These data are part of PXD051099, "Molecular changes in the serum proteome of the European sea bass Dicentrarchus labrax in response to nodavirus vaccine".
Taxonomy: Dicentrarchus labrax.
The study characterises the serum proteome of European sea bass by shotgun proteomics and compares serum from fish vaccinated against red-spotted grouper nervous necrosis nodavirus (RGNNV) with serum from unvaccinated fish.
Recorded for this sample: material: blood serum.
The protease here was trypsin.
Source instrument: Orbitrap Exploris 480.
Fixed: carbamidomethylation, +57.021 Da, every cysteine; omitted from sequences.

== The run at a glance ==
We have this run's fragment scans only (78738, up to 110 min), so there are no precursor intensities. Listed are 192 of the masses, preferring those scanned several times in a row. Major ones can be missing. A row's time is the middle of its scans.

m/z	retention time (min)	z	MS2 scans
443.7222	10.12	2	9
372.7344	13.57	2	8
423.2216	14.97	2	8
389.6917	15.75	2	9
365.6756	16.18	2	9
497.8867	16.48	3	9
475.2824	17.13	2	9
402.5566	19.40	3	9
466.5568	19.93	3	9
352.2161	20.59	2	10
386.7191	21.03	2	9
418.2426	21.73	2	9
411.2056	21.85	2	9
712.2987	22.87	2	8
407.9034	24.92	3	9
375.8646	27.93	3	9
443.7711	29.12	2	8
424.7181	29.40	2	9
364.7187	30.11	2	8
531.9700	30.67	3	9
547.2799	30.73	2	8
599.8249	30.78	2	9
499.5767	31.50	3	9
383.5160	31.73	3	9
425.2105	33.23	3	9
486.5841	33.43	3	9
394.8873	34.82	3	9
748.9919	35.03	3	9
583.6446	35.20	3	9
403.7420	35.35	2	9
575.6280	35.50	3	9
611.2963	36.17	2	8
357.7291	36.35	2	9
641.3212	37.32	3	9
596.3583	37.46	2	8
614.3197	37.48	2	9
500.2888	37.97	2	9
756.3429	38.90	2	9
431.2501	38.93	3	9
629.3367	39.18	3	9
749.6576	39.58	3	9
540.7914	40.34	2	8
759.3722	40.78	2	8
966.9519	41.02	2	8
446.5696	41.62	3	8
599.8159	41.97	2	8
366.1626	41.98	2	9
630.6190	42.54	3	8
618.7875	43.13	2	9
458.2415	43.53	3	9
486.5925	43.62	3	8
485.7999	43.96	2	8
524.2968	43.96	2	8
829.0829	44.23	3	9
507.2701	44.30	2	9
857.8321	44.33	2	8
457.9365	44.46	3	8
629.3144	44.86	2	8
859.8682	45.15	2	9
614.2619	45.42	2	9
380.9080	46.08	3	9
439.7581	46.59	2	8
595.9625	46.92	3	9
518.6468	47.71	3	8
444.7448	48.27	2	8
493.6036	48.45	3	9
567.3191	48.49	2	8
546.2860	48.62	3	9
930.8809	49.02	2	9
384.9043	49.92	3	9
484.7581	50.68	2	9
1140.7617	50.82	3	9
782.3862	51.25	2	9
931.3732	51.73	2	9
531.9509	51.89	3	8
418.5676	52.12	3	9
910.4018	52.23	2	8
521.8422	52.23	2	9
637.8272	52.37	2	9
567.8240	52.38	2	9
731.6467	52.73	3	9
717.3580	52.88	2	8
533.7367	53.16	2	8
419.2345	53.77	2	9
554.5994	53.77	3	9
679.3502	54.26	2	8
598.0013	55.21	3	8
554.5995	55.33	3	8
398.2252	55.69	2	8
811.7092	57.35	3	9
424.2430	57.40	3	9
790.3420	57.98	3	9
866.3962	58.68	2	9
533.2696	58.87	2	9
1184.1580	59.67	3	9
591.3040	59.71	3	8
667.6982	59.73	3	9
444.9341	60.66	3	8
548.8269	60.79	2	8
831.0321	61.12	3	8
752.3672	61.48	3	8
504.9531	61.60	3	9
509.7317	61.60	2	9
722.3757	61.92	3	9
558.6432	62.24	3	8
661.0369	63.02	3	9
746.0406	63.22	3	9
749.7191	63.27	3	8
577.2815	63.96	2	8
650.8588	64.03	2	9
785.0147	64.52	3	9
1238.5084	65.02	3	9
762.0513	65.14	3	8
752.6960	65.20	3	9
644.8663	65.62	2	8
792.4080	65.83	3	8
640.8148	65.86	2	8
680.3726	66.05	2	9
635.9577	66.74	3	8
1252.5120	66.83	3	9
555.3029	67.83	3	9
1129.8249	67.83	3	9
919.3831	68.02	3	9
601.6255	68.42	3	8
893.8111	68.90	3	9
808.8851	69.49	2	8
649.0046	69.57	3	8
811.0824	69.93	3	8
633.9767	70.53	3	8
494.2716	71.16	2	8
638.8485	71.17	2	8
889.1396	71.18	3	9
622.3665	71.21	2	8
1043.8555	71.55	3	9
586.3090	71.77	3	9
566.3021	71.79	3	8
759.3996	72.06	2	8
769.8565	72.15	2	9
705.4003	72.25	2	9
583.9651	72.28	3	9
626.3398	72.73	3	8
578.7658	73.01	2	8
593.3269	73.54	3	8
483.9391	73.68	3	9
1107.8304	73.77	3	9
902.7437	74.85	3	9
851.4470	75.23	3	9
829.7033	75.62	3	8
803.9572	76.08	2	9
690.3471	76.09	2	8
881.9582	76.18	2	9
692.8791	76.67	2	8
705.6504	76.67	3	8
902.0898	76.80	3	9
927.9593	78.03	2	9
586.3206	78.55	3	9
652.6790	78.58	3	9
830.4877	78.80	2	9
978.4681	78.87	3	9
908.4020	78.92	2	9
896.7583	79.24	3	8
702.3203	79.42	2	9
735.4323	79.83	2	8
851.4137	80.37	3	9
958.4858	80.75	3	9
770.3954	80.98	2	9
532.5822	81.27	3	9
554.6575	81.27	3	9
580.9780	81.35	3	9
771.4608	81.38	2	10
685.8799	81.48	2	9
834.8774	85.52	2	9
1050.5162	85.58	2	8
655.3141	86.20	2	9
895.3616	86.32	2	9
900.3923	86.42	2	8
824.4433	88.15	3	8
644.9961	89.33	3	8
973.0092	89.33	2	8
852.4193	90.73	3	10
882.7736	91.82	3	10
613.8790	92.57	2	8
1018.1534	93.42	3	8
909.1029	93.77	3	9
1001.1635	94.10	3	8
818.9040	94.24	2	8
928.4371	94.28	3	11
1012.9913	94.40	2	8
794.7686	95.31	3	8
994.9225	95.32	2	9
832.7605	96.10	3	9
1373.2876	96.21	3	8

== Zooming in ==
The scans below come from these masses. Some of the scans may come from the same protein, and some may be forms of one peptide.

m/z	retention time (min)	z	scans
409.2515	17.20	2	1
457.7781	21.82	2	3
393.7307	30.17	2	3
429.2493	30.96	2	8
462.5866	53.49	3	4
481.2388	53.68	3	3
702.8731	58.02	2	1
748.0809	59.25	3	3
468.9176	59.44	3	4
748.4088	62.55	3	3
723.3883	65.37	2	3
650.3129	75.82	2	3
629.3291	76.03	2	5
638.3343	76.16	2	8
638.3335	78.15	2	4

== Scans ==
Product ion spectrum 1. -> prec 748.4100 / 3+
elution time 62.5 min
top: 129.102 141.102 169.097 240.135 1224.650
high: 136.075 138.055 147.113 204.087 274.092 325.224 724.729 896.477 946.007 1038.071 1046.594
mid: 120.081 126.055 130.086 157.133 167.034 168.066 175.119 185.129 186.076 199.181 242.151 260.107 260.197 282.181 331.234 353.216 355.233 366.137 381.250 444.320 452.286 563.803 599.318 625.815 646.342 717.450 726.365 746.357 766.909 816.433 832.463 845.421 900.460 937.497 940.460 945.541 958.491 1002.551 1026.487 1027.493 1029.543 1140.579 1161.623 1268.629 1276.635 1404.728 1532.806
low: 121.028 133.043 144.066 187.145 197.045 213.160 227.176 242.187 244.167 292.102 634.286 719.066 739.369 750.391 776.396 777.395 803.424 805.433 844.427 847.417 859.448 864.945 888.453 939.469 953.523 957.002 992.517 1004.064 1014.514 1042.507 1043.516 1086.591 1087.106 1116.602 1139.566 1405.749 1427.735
Proposed sequence: APAIVCVKKDN(deam)TIDCIIAIK [high, 99%]
Peak identities:
mz,ion
147.113,y1 +K
260.197,y2 +I
331.234,y3 +A
444.320,y4 +I
832.463,y7 +DCI
945.541,y8 +I
1046.594,y9 +T
1161.623,y10 +N(deam)
1276.635,y11 +D
1404.728,y12 +K
766.909,y13(2+) +K
896.477,y15(2+) +CV
946.007,y16(2+) +V
1002.551,y17(2+) +I
1038.071,y18(2+) +A
1086.591,y19(2+) +P
724.729,y19(3+)
169.097,b2 +AP
240.135,b3 +A
353.216,b4 +I
452.286,b5 +V
599.318,b11(2+)
900.460,b16(2+)
957.002,b17(2+) +I
992.517,b18(2+) +A
129.102,y1-H2O
130.086,y1-NH3
242.187,y2-H2O
937.497,y16-NH3(2+)
1029.543,y18-NH3(2+)
141.102,a2
325.224,a4
157.133,internal AI-CO
185.129,internal AI
199.181,internal II-CO
213.160,internal IV
227.176,internal II
260.107,internal VC
282.181,internal PAI
381.250,internal PAIV
133.043,imm. C(cam)

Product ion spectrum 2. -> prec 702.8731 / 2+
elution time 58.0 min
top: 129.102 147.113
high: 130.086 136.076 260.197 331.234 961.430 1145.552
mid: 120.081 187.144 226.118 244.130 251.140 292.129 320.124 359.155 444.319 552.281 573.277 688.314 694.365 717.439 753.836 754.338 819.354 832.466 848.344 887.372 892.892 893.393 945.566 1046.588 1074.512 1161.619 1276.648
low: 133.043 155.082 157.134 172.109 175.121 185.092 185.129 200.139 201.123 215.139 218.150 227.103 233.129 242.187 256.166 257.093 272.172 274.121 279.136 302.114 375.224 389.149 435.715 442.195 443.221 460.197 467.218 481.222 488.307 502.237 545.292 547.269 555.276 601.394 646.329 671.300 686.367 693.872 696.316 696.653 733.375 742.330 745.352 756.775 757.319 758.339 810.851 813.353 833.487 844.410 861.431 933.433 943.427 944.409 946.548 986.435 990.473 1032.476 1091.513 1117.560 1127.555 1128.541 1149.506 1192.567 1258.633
Compared with scan 1, this peptide measures about 838.48 Da lighter. Recurring here: that scan's y1, y2, y3, y4, y7, y9, y10 and y11. Shifted by that mass, divided by the ion's charge: that scan's b16(2+) to 481.222 (b8(2+) here).
Proposed sequence: KDN(deam)TIDCIIAIK [high, 99%]
Peak identities:
mz,ion
147.113,y1 +K
260.197,y2 +I
331.234,y3 +A
444.319,y4 +I
717.439,y6 +CI
832.466,y7 +D
1046.588,y9 +TI
1161.619,y10 +N(deam)
1276.648,y11 +D
244.130,b2 +KD
359.155,b3 +N(deam)
460.197,b4 +T
688.314,b6 +ID
848.344,b7 +C
961.430,b8 +I
481.222,b8(2+)
1074.512,b9 +I
1145.552,b10 +A
1258.633,b11 +I
129.102,y1-H2O
130.086,y1-NH3
242.187,y2-H2O
226.118,b2-H2O
227.103,b2-NH3
442.195,b4-H2O
555.276,b5-H2O
943.427,b8-H2O
944.409,b8-NH3
933.433,a8
1117.560,a10
693.872,precursor-H2O(2+)
694.365,precursor-NH3(2+)
157.134,internal IA-CO
185.129,internal IA
187.144,internal TI-CO
215.139,internal TI
274.121,internal CI
389.149,internal IDC
502.237,internal IDCI
133.043,imm. C(cam)

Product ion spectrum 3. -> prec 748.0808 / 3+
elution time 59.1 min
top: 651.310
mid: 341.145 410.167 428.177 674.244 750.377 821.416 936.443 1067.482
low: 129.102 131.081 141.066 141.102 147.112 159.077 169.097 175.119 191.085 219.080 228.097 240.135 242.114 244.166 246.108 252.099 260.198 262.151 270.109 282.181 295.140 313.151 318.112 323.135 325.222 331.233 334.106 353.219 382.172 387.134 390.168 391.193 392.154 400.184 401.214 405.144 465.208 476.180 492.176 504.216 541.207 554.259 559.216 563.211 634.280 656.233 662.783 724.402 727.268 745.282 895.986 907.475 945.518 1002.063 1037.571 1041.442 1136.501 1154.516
Compared with scan 1, the neutral mass is about 0.99 Da lighter. The peaks in common include scan 1's b2, b3, b4, y1, y2 and y3. Shifted by that mass, divided by the ion's charge: scan 1's y15(2+) to 895.986, y16(2+) to 945.518, y17(2+) to 1002.063, y18(2+) to 1037.571, y19(3+) to 724.402.
Proposed sequence: APAIVCVKKDNTIDCIIAIK [fairly high, 90%]
Peak identities:
mz,ion
147.112,y1 +K
260.198,y2 +I
331.233,y3 +A
895.986,y15(2+)
945.518,y16(2+) +V
1002.063,y17(2+) +I
1037.571,y18(2+) +A
724.402,y19(3+) +P
169.097,b2 +AP
240.135,b3 +A
353.219,b4 +I
129.102,y1-H2O
141.102,a2
325.222,a4

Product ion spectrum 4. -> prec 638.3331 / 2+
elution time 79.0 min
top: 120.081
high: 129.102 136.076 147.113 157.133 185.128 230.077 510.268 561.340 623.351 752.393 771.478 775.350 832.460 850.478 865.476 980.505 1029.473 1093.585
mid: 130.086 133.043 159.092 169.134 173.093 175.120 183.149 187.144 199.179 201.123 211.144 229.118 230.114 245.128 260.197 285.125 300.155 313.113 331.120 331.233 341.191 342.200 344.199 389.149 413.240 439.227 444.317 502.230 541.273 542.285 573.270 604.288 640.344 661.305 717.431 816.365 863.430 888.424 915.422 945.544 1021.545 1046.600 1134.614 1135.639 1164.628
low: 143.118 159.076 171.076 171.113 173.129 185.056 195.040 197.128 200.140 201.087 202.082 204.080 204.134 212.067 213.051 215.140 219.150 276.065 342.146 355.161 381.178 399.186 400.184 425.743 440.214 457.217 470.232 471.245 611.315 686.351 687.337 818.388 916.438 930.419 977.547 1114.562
Compared with scan 3, the neutral mass is about 966.57 Da lighter. The peaks in common include scan 3's y1, y2 and y3.
Proposed sequence: DNTIDCIIAIK [high, 99%]
Peak identities:
mz,ion
147.113,y1 +K
260.197,y2 +I
331.233,y3 +A
444.317,y4 +I
717.431,y6 +CI
832.460,y7 +D
945.544,y8 +I
1046.600,y9 +T
230.077,b2 +DN
331.120,b3 +T
129.102,y1-H2O
130.086,y1-NH3
212.067,b2-H2O
213.051,b2-NH3
313.113,b3-H2O
202.082,a2
133.043,imm. C(cam)
Looks chimeric with: VGDRQMEVNIPLPFVAK [z=3] - y5 561.340, y7 771.478, b7 816.365, b9 1029.473

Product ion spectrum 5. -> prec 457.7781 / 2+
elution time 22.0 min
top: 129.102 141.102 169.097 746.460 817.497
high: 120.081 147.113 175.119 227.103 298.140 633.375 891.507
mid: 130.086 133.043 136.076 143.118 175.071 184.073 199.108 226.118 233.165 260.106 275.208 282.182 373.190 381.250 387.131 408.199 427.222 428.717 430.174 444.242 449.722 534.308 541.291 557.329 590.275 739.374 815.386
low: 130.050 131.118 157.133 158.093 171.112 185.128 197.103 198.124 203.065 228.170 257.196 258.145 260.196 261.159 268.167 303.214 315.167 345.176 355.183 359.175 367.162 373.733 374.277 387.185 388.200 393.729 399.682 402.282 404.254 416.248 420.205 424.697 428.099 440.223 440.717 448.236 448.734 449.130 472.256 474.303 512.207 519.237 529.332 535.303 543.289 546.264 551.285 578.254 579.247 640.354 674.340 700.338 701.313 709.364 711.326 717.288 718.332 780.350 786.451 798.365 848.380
Proposed sequence: PAIVCVKK [high, 99%]
Peak identities:
mz,ion
147.113,y1 +K
275.208,y2 +K
374.277,y3 +V
534.308,y4 +C
633.375,y5 +V
746.460,y6 +I
373.733,y6(2+)
817.497,y7 +A
169.097,b2 +PA
282.182,b3 +I
381.250,b4 +V
640.354,b6 +CV
129.102,y1-H2O
130.086,y1-NH3
257.196,y2-H2O
141.102,a2
359.175,internal VCV
373.190,internal IVC
388.200,internal CVK
472.256,internal IVCV
133.043,imm. C(cam)

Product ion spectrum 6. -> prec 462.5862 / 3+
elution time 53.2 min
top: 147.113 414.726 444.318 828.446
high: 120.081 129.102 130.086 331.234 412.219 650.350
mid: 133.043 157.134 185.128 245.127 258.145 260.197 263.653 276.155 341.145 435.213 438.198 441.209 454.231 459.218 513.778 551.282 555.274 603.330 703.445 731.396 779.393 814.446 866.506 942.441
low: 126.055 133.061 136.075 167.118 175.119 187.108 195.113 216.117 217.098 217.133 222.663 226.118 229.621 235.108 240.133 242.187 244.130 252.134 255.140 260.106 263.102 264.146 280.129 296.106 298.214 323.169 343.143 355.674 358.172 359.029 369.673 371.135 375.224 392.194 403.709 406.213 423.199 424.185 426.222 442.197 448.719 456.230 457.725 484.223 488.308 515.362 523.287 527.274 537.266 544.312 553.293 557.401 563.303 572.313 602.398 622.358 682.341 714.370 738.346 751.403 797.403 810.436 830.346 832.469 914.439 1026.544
Against scan 2, this peptide measures about 18.99 Da lighter. Recurring here: scan 2's b2, y1, y2, y3 and y4. Shifted by that mass: scan 2's b8 to 942.441.
Proposed sequence: KDNTID(-h2o)CIIAIK [medium, 75%]; or KDNT(-h2o)IDCIIAIK [very low, 10%]
The peaks do not settle the modification site.
Peak identities (first sequence):
mz,ion
147.113,y1 +K
260.197,y2 +I
331.234,y3 +A
444.318,y4 +I
222.663,y4(2+)
557.401,y5 +I
814.446,y7 +D(-h2o)C
244.130,b2 +KD
358.172,b3 +N
459.218,b4 +T
942.441,b8
129.102,y1-H2O
130.086,y1-NH3
242.187,y2-H2O
563.303,y10-NH3(2+)
226.118,b2-H2O
341.145,b3-NH3
441.209,b4-H2O
442.197,b4-NH3
555.274,b5-NH3
914.439,a8
298.214,internal IIA
371.135,internal ID(-h2o)C
484.223,internal ID(-h2o)CI
133.043,imm. C(cam)

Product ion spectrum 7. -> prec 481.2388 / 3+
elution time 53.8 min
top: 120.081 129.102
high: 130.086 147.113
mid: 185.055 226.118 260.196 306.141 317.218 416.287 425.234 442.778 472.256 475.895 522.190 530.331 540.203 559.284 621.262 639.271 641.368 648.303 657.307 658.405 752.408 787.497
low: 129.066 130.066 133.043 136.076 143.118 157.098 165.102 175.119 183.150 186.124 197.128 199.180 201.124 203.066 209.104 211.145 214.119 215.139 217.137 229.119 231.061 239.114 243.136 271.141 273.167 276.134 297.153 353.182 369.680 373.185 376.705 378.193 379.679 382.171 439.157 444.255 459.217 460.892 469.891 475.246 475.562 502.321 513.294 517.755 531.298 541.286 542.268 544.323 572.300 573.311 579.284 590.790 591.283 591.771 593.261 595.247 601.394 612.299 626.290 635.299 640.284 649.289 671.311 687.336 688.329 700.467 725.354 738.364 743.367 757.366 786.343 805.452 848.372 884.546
Proposed sequence: not identified

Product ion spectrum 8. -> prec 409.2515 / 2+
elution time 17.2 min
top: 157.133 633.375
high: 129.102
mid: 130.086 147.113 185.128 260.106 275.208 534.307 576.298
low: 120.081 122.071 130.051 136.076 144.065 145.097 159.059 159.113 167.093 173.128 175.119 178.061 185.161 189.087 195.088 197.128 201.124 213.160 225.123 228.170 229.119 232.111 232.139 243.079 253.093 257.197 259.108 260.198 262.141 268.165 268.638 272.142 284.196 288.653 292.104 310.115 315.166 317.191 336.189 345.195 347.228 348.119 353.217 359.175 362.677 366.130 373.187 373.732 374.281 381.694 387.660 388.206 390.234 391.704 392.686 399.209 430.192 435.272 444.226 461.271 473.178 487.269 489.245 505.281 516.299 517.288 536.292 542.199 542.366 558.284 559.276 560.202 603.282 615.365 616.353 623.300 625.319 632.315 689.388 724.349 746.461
Compared with scan 5, the neutral mass is about 97.05 Da lighter. Shared peaks include scan 5's y1, y2, y3, y4, y5, y6 and y6(2+). Moved by the same mass: that scan's b3 to 185.128 (b2 here), b4 to 284.196 (b3 here).
Proposed sequence: AIVCVKK [high, 99%]
Peak identities:
mz,ion
147.113,y1 +K
275.208,y2 +K
374.281,y3 +V
534.307,y4 +C
633.375,y5 +V
317.191,y5(2+)
746.461,y6 +I
373.732,y6(2+)
185.128,b2 +AI
284.196,b3 +V
444.226,b4 +C
129.102,y1-H2O
130.086,y1-NH3
257.197,y2-H2O
516.299,y4-H2O
616.353,y5-NH3
157.133,a2
213.160,internal IV
228.170,internal VK
232.111,internal VC-CO
260.106,internal VC
359.175,internal VCV
373.187,internal IVC
487.269,internal VCVK

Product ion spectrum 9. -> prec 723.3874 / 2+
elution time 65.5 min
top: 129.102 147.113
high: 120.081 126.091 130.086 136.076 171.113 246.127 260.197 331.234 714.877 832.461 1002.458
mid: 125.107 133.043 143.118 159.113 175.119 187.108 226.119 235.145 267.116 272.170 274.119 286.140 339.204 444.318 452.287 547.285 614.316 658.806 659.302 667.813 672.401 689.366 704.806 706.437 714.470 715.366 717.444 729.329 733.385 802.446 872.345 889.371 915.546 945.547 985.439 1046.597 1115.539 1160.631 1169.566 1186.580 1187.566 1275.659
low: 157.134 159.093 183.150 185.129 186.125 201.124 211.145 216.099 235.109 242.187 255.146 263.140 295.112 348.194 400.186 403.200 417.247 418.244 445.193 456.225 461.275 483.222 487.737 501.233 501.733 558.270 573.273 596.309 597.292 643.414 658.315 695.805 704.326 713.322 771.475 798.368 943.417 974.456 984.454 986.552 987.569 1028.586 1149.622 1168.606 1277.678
Compared with scan 2, this peptide measures about 41.03 Da heavier. Shared peaks include that scan's y1, y2, y3, y4, y6, y7 and y9. Shifted by that mass, divided by the ion's charge: scan 2's b3 to 400.186, b4 to 501.233, b7 to 889.371, b8 to 1002.458, b8(2+) to 501.733.
Proposed sequence: (ac)-KDNTIDCIIAIK [fairly high, 90%]
Peak identities:
mz,ion
147.113,y1 +K
260.197,y2 +I
331.234,y3 +A
444.318,y4 +I
717.444,y6 +CI
832.461,y7 +D
945.547,y8 +I
1046.597,y9 +T
1160.631,y10 +N
1275.659,y11 +D
171.113,b1 +(ac)-K
286.140,b2 +D
400.186,b3 +N
501.233,b4 +T
614.316,b5 +I
889.371,b7 +DC
445.193,b7(2+)
1002.458,b8 +I
501.733,b8(2+)
1115.539,b9 +I
558.270,b9(2+)
1186.580,b10 +A
129.102,y1-H2O
130.086,y1-NH3
242.187,y2-H2O
1028.586,y9-H2O
483.222,b4-H2O
596.309,b5-H2O
597.292,b5-NH3
872.345,b7-NH3
984.454,b8-H2O
985.439,b8-NH3
1169.566,b10-NH3
143.118,a1
974.456,a8
714.877,precursor-NH3(2+)
157.134,internal IA-CO
185.129,internal IA
216.099,internal NT
133.043,imm. C(cam)

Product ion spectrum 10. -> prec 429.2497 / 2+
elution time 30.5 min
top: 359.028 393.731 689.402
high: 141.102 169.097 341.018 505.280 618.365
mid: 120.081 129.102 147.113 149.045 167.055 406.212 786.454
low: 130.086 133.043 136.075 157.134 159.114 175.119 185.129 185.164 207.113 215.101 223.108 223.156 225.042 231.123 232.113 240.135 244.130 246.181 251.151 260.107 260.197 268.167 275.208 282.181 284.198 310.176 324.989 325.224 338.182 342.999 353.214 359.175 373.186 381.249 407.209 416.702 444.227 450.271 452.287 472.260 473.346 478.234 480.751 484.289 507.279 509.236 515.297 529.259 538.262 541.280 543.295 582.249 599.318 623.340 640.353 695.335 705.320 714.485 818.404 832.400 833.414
Against scan 3, the neutral mass is about 1384.74 Da lighter. Recurring here: scan 3's b2, b3, b4 and y1.
Proposed sequence: APAIVCVK [high, 99%]
Peak identities:
mz,ion
147.113,y1 +K
246.181,y2 +V
406.212,y3 +C
505.280,y4 +V
618.365,y5 +I
689.402,y6 +A
786.454,y7 +P
393.731,y7(2+)
169.097,b2 +AP
240.135,b3 +A
353.214,b4 +I
452.287,b5 +V
129.102,y1-H2O
130.086,y1-NH3
141.102,a2
325.224,a4
157.134,internal AI-CO
185.129,internal AI
232.113,internal VC-CO
260.107,internal VC
282.181,internal PAI
284.198,internal AIV
359.175,internal VCV
381.249,internal PAIV
444.227,internal AIVC
472.260,internal IVCV
541.280,internal PAIVC
640.353,internal PAIVCV
133.043,imm. C(cam)

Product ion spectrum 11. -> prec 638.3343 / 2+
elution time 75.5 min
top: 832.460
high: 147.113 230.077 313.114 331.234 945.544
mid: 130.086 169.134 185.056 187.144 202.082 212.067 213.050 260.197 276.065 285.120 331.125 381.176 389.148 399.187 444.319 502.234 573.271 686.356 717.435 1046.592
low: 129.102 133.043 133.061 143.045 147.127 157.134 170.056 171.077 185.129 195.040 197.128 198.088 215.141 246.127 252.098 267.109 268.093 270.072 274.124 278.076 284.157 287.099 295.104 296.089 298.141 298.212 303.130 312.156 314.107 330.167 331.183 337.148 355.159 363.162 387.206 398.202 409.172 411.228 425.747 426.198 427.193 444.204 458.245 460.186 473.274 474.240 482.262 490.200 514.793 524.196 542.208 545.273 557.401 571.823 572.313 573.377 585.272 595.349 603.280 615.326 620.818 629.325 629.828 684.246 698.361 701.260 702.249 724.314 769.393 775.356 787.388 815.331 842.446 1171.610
Same precursor as scan 4, but 3 min earlier. Shared peaks include that scan's y1, y2, y3, y4, y6, y7, y8 and y9.
Proposed sequence: DNTIDCIIAIK [high, 99%]
Peak identities:
mz,ion
147.113,y1 +K
260.197,y2 +I
331.234,y3 +A
444.319,y4 +I
557.401,y5 +I
717.435,y6 +C
832.460,y7 +D
945.544,y8 +I
473.274,y8(2+)
1046.592,y9 +T
230.077,b2 +DN
331.125,b3 +T
444.204,b4 +I
129.102,y1-H2O
130.086,y1-NH3
514.793,y9-H2O(2+)
572.313,y10-NH3(2+)
212.067,b2-H2O
213.050,b2-NH3
313.114,b3-H2O
426.198,b4-H2O
542.208,b5-NH3
701.260,b6-H2O
815.331,b7-NH3
202.082,a2
303.130,a3
629.325,precursor-H2O(2+)
629.828,precursor-NH3(2+)
157.134,internal IA-CO
185.129,internal IA
187.144,internal TI-CO
197.128,internal TI-H2O
215.141,internal TI
246.127,internal CI-CO
274.124,internal CI
276.065,internal DC
298.212,internal IIA
312.156,internal TID-H2O
330.167,internal TID
387.206,internal CII
389.148,internal IDC
458.245,internal CIIA
490.200,internal TIDC
502.234,internal IDCI
133.043,imm. C(cam)

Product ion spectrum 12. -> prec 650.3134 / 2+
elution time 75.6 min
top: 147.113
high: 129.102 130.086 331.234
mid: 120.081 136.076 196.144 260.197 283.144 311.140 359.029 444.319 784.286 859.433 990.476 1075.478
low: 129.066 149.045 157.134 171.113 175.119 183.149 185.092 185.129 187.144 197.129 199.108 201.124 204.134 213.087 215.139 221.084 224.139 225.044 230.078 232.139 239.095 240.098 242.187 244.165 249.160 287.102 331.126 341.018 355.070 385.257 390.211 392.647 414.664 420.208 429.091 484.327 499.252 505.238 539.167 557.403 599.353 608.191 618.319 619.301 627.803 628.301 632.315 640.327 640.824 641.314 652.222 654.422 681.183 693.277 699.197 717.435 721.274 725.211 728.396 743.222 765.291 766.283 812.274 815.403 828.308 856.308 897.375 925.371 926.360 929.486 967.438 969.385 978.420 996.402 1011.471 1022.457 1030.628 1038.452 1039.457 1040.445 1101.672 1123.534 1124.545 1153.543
Relative to scan 11, this peptide measures about 23.96 Da heavier. Recurring here: scan 11's b2, b3, y1, y2, y3, y4, y5 and y6.
Proposed sequence: DNTIDCIIAIK with an aluminium ion in place of three protons (+23.958 Da) (unlocalised) [fairly high, 90%]
Peak identities:
mz,ion
147.113,y1 +K
260.197,y2 +I
331.234,y3 +A
444.319,y4 +I
557.403,y5 +I
717.435,y6 +C
230.078,b2 +DN
331.126,b3 +T
743.222,b6 +ID(al)C
856.308,b7 +I
969.385,b8 +I
129.102,y1-H2O
130.086,y1-NH3
242.187,y2-H2O
725.211,b6-H2O
641.314,precursor-H2O(2+)

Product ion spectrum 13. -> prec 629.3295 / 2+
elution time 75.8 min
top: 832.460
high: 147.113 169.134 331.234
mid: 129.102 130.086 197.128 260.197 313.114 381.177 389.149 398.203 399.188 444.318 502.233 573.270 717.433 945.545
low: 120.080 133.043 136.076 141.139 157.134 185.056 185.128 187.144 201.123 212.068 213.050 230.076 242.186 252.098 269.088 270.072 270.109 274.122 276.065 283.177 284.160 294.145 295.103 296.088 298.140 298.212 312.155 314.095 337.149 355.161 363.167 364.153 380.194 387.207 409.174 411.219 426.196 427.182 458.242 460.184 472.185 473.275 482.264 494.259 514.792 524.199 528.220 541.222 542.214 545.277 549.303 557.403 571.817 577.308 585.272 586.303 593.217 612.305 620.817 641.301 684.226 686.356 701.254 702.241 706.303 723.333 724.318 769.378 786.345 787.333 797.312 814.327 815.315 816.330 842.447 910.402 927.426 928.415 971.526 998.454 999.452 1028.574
Relative to scan 4, this peptide measures about 18.01 Da lighter. The peaks in common include that scan's b2, y1, y2, y3, y4, y6, y7 and y8. Shifted by that mass: scan 4's b3 to 313.114, y9 to 1028.574.
Proposed sequence: DNT(-h2o)IDCIIAIK [fairly high, 90%]
Peak identities:
mz,ion
147.113,y1 +K
260.197,y2 +I
331.234,y3 +A
444.318,y4 +I
557.403,y5 +I
717.433,y6 +C
832.460,y7 +D
945.545,y8 +I
473.275,y8(2+)
1028.574,y9 +T(-h2o)
514.792,y9(2+)
571.817,y10(2+) +N
230.076,b2 +DN
313.114,b3 +T(-h2o)
426.196,b4 +I
541.222,b5 +D
701.254,b6 +C
927.426,b8 +II
998.454,b9 +A
129.102,y1-H2O
130.086,y1-NH3
242.186,y2-H2O
212.068,b2-H2O
213.050,b2-NH3
295.103,b3-H2O
296.088,b3-NH3
409.174,b4-NH3
524.199,b5-NH3
684.226,b6-NH3
797.312,b7-NH3
910.402,b8-NH3
398.203,a4
620.817,precursor-NH3(2+)
157.134,internal IA-CO
169.134,internal T(-h2o)I-CO
185.128,internal IA
197.128,internal T(-h2o)I
274.122,internal CI
276.065,internal DC
294.145,internal T(-h2o)ID-H2O
298.212,internal IIA
312.155,internal T(-h2o)ID
387.207,internal CII
389.149,internal IDC
458.242,internal CIIA
472.185,internal T(-h2o)IDC
502.233,internal IDCI
133.043,imm. C(cam)
999.452,b9 isotope

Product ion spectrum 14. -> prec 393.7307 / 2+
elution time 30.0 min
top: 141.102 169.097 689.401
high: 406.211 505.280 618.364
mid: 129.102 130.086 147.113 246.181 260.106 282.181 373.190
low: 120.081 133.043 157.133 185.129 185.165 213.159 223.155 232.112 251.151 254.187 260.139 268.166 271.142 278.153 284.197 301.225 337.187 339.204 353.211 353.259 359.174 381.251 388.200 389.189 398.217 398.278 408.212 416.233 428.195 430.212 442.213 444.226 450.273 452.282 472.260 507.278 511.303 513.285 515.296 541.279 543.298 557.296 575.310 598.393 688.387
Compared with scan 10, the neutral mass is about 71.04 Da lighter. Shared peaks include scan 10's y1, y2, y3, y4, y5 and y6. Moved by the same mass: scan 10's b3 to 169.097 (b2 here), b4 to 282.181 (b3 here), b5 to 381.251 (b4 here).
Proposed sequence: PAIVCVK [high, 99%]
Peak identities:
mz,ion
147.113,y1 +K
246.181,y2 +V
406.211,y3 +C
505.280,y4 +V
618.364,y5 +I
689.401,y6 +A
169.097,b2 +PA
282.181,b3 +I
381.251,b4 +V
541.279,b5 +C
129.102,y1-H2O
130.086,y1-NH3
388.200,y3-H2O
389.189,y3-NH3
141.102,a2
254.187,a3
513.285,a5
157.133,internal AI-CO
185.129,internal AI
185.165,internal IV-CO
213.159,internal IV
232.112,internal VC-CO
260.106,internal VC
284.197,internal AIV
359.174,internal VCV
373.190,internal IVC
444.226,internal AIVC
472.260,internal IVCV
133.043,imm. C(cam)

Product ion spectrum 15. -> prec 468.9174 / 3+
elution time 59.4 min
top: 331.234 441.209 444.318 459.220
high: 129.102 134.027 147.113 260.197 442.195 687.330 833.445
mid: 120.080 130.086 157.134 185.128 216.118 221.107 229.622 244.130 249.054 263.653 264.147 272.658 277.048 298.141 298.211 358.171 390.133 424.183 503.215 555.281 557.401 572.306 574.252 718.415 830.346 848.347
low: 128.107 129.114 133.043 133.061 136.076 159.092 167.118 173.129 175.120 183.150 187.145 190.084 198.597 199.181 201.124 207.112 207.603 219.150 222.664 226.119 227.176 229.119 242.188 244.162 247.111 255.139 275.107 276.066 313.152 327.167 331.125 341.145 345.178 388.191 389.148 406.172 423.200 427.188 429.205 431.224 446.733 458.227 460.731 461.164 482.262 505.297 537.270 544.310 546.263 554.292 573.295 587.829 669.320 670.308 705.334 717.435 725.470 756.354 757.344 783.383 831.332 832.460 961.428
Proposed sequence: unassigned

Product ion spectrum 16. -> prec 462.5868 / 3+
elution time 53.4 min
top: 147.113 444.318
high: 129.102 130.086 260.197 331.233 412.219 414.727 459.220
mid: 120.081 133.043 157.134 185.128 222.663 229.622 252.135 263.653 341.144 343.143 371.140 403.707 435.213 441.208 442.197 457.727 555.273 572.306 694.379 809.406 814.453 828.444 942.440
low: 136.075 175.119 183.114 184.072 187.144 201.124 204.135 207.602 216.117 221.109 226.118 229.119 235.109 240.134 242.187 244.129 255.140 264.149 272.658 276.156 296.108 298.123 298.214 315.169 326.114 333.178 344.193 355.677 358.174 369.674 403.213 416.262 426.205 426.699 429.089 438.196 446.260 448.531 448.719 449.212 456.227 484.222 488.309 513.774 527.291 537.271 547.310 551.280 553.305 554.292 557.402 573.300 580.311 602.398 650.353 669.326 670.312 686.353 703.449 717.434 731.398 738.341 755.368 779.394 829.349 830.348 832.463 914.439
Against scan 13, this peptide measures about 128.09 Da heavier. Recurring here: scan 13's y1, y2, y3, y4, y5 and y6. Shifted by that mass: scan 13's b2 to 358.174 (b3 here), b5 to 669.326 (b6 here), b6 to 829.349 (b7 here).
Proposed sequence: KDNTID(-h2o)CIIAIK [fairly high, 90%]
Peak identities:
mz,ion
147.113,y1 +K
260.197,y2 +I
331.233,y3 +A
444.318,y4 +I
222.663,y4(2+)
557.402,y5 +I
717.434,y6 +C
814.453,y7 +D(-h2o)
244.129,b2 +KD
358.174,b3 +N
459.220,b4 +T
572.306,b5 +I
669.326,b6 +D(-h2o)
829.349,b7 +C
942.440,b8 +I
129.102,y1-H2O
130.086,y1-NH3
242.187,y2-H2O
226.118,b2-H2O
341.144,b3-NH3
441.208,b4-H2O
442.197,b4-NH3
221.109,b4-H2O(2+)
554.292,b5-H2O
555.273,b5-NH3
914.439,a8
157.134,internal IA-CO
185.128,internal IA
298.214,internal IIA
371.140,internal ID(-h2o)C
484.222,internal ID(-h2o)CI
133.043,imm. C(cam)

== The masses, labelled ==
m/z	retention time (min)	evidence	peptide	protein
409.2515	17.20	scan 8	AIVCVKK	Serotransferrin (A0A8C4EEN9)
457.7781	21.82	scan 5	PAIVCVKK	Serotransferrin (A0A8C4EEN9)
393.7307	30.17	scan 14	PAIVCVK	Serotransferrin (A0A8C4EEN9)
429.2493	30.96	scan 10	APAIVCVK	Serotransferrin (A0A8C4EEN9)
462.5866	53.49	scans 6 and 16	KDNTID(-h2o)CIIAIK	Serotransferrin (A0A8C4EEN9)
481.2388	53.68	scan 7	unknown	-
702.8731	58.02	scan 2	KDN(deam)TIDCIIAIK	Serotransferrin (A0A8C4EEN9)
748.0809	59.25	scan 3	APAIVCVKKDNTIDCIIAIK	Serotransferrin (A0A8C4EEN9)
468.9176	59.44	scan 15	unknown	-
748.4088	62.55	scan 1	APAIVCVKKDN(deam)TIDCIIAIK	Serotransferrin (A0A8C4EEN9)
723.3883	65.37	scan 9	(ac)-KDNTIDCIIAIK	Serotransferrin (A0A8C4EEN9)
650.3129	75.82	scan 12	DNTIDCIIAIK, carrying an aluminium ion in place of three protons (+23.958 Da) at an undetermined site	Serotransferrin (A0A8C4EEN9)
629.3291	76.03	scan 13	DNT(-h2o)IDCIIAIK	Serotransferrin (A0A8C4EEN9)
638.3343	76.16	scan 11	DNTIDCIIAIK	Serotransferrin (A0A8C4EEN9)
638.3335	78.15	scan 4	DNTIDCIIAIK	Serotransferrin (A0A8C4EEN9)

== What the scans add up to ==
- Scans 1, 2, 3, 4, 5, 6, 8, 9, 10, 11, 12, 13, 14 and 16: 7 peptides of Serotransferrin (A0A8C4EEN9). These scans cover residues 44-63 of its 685 residues.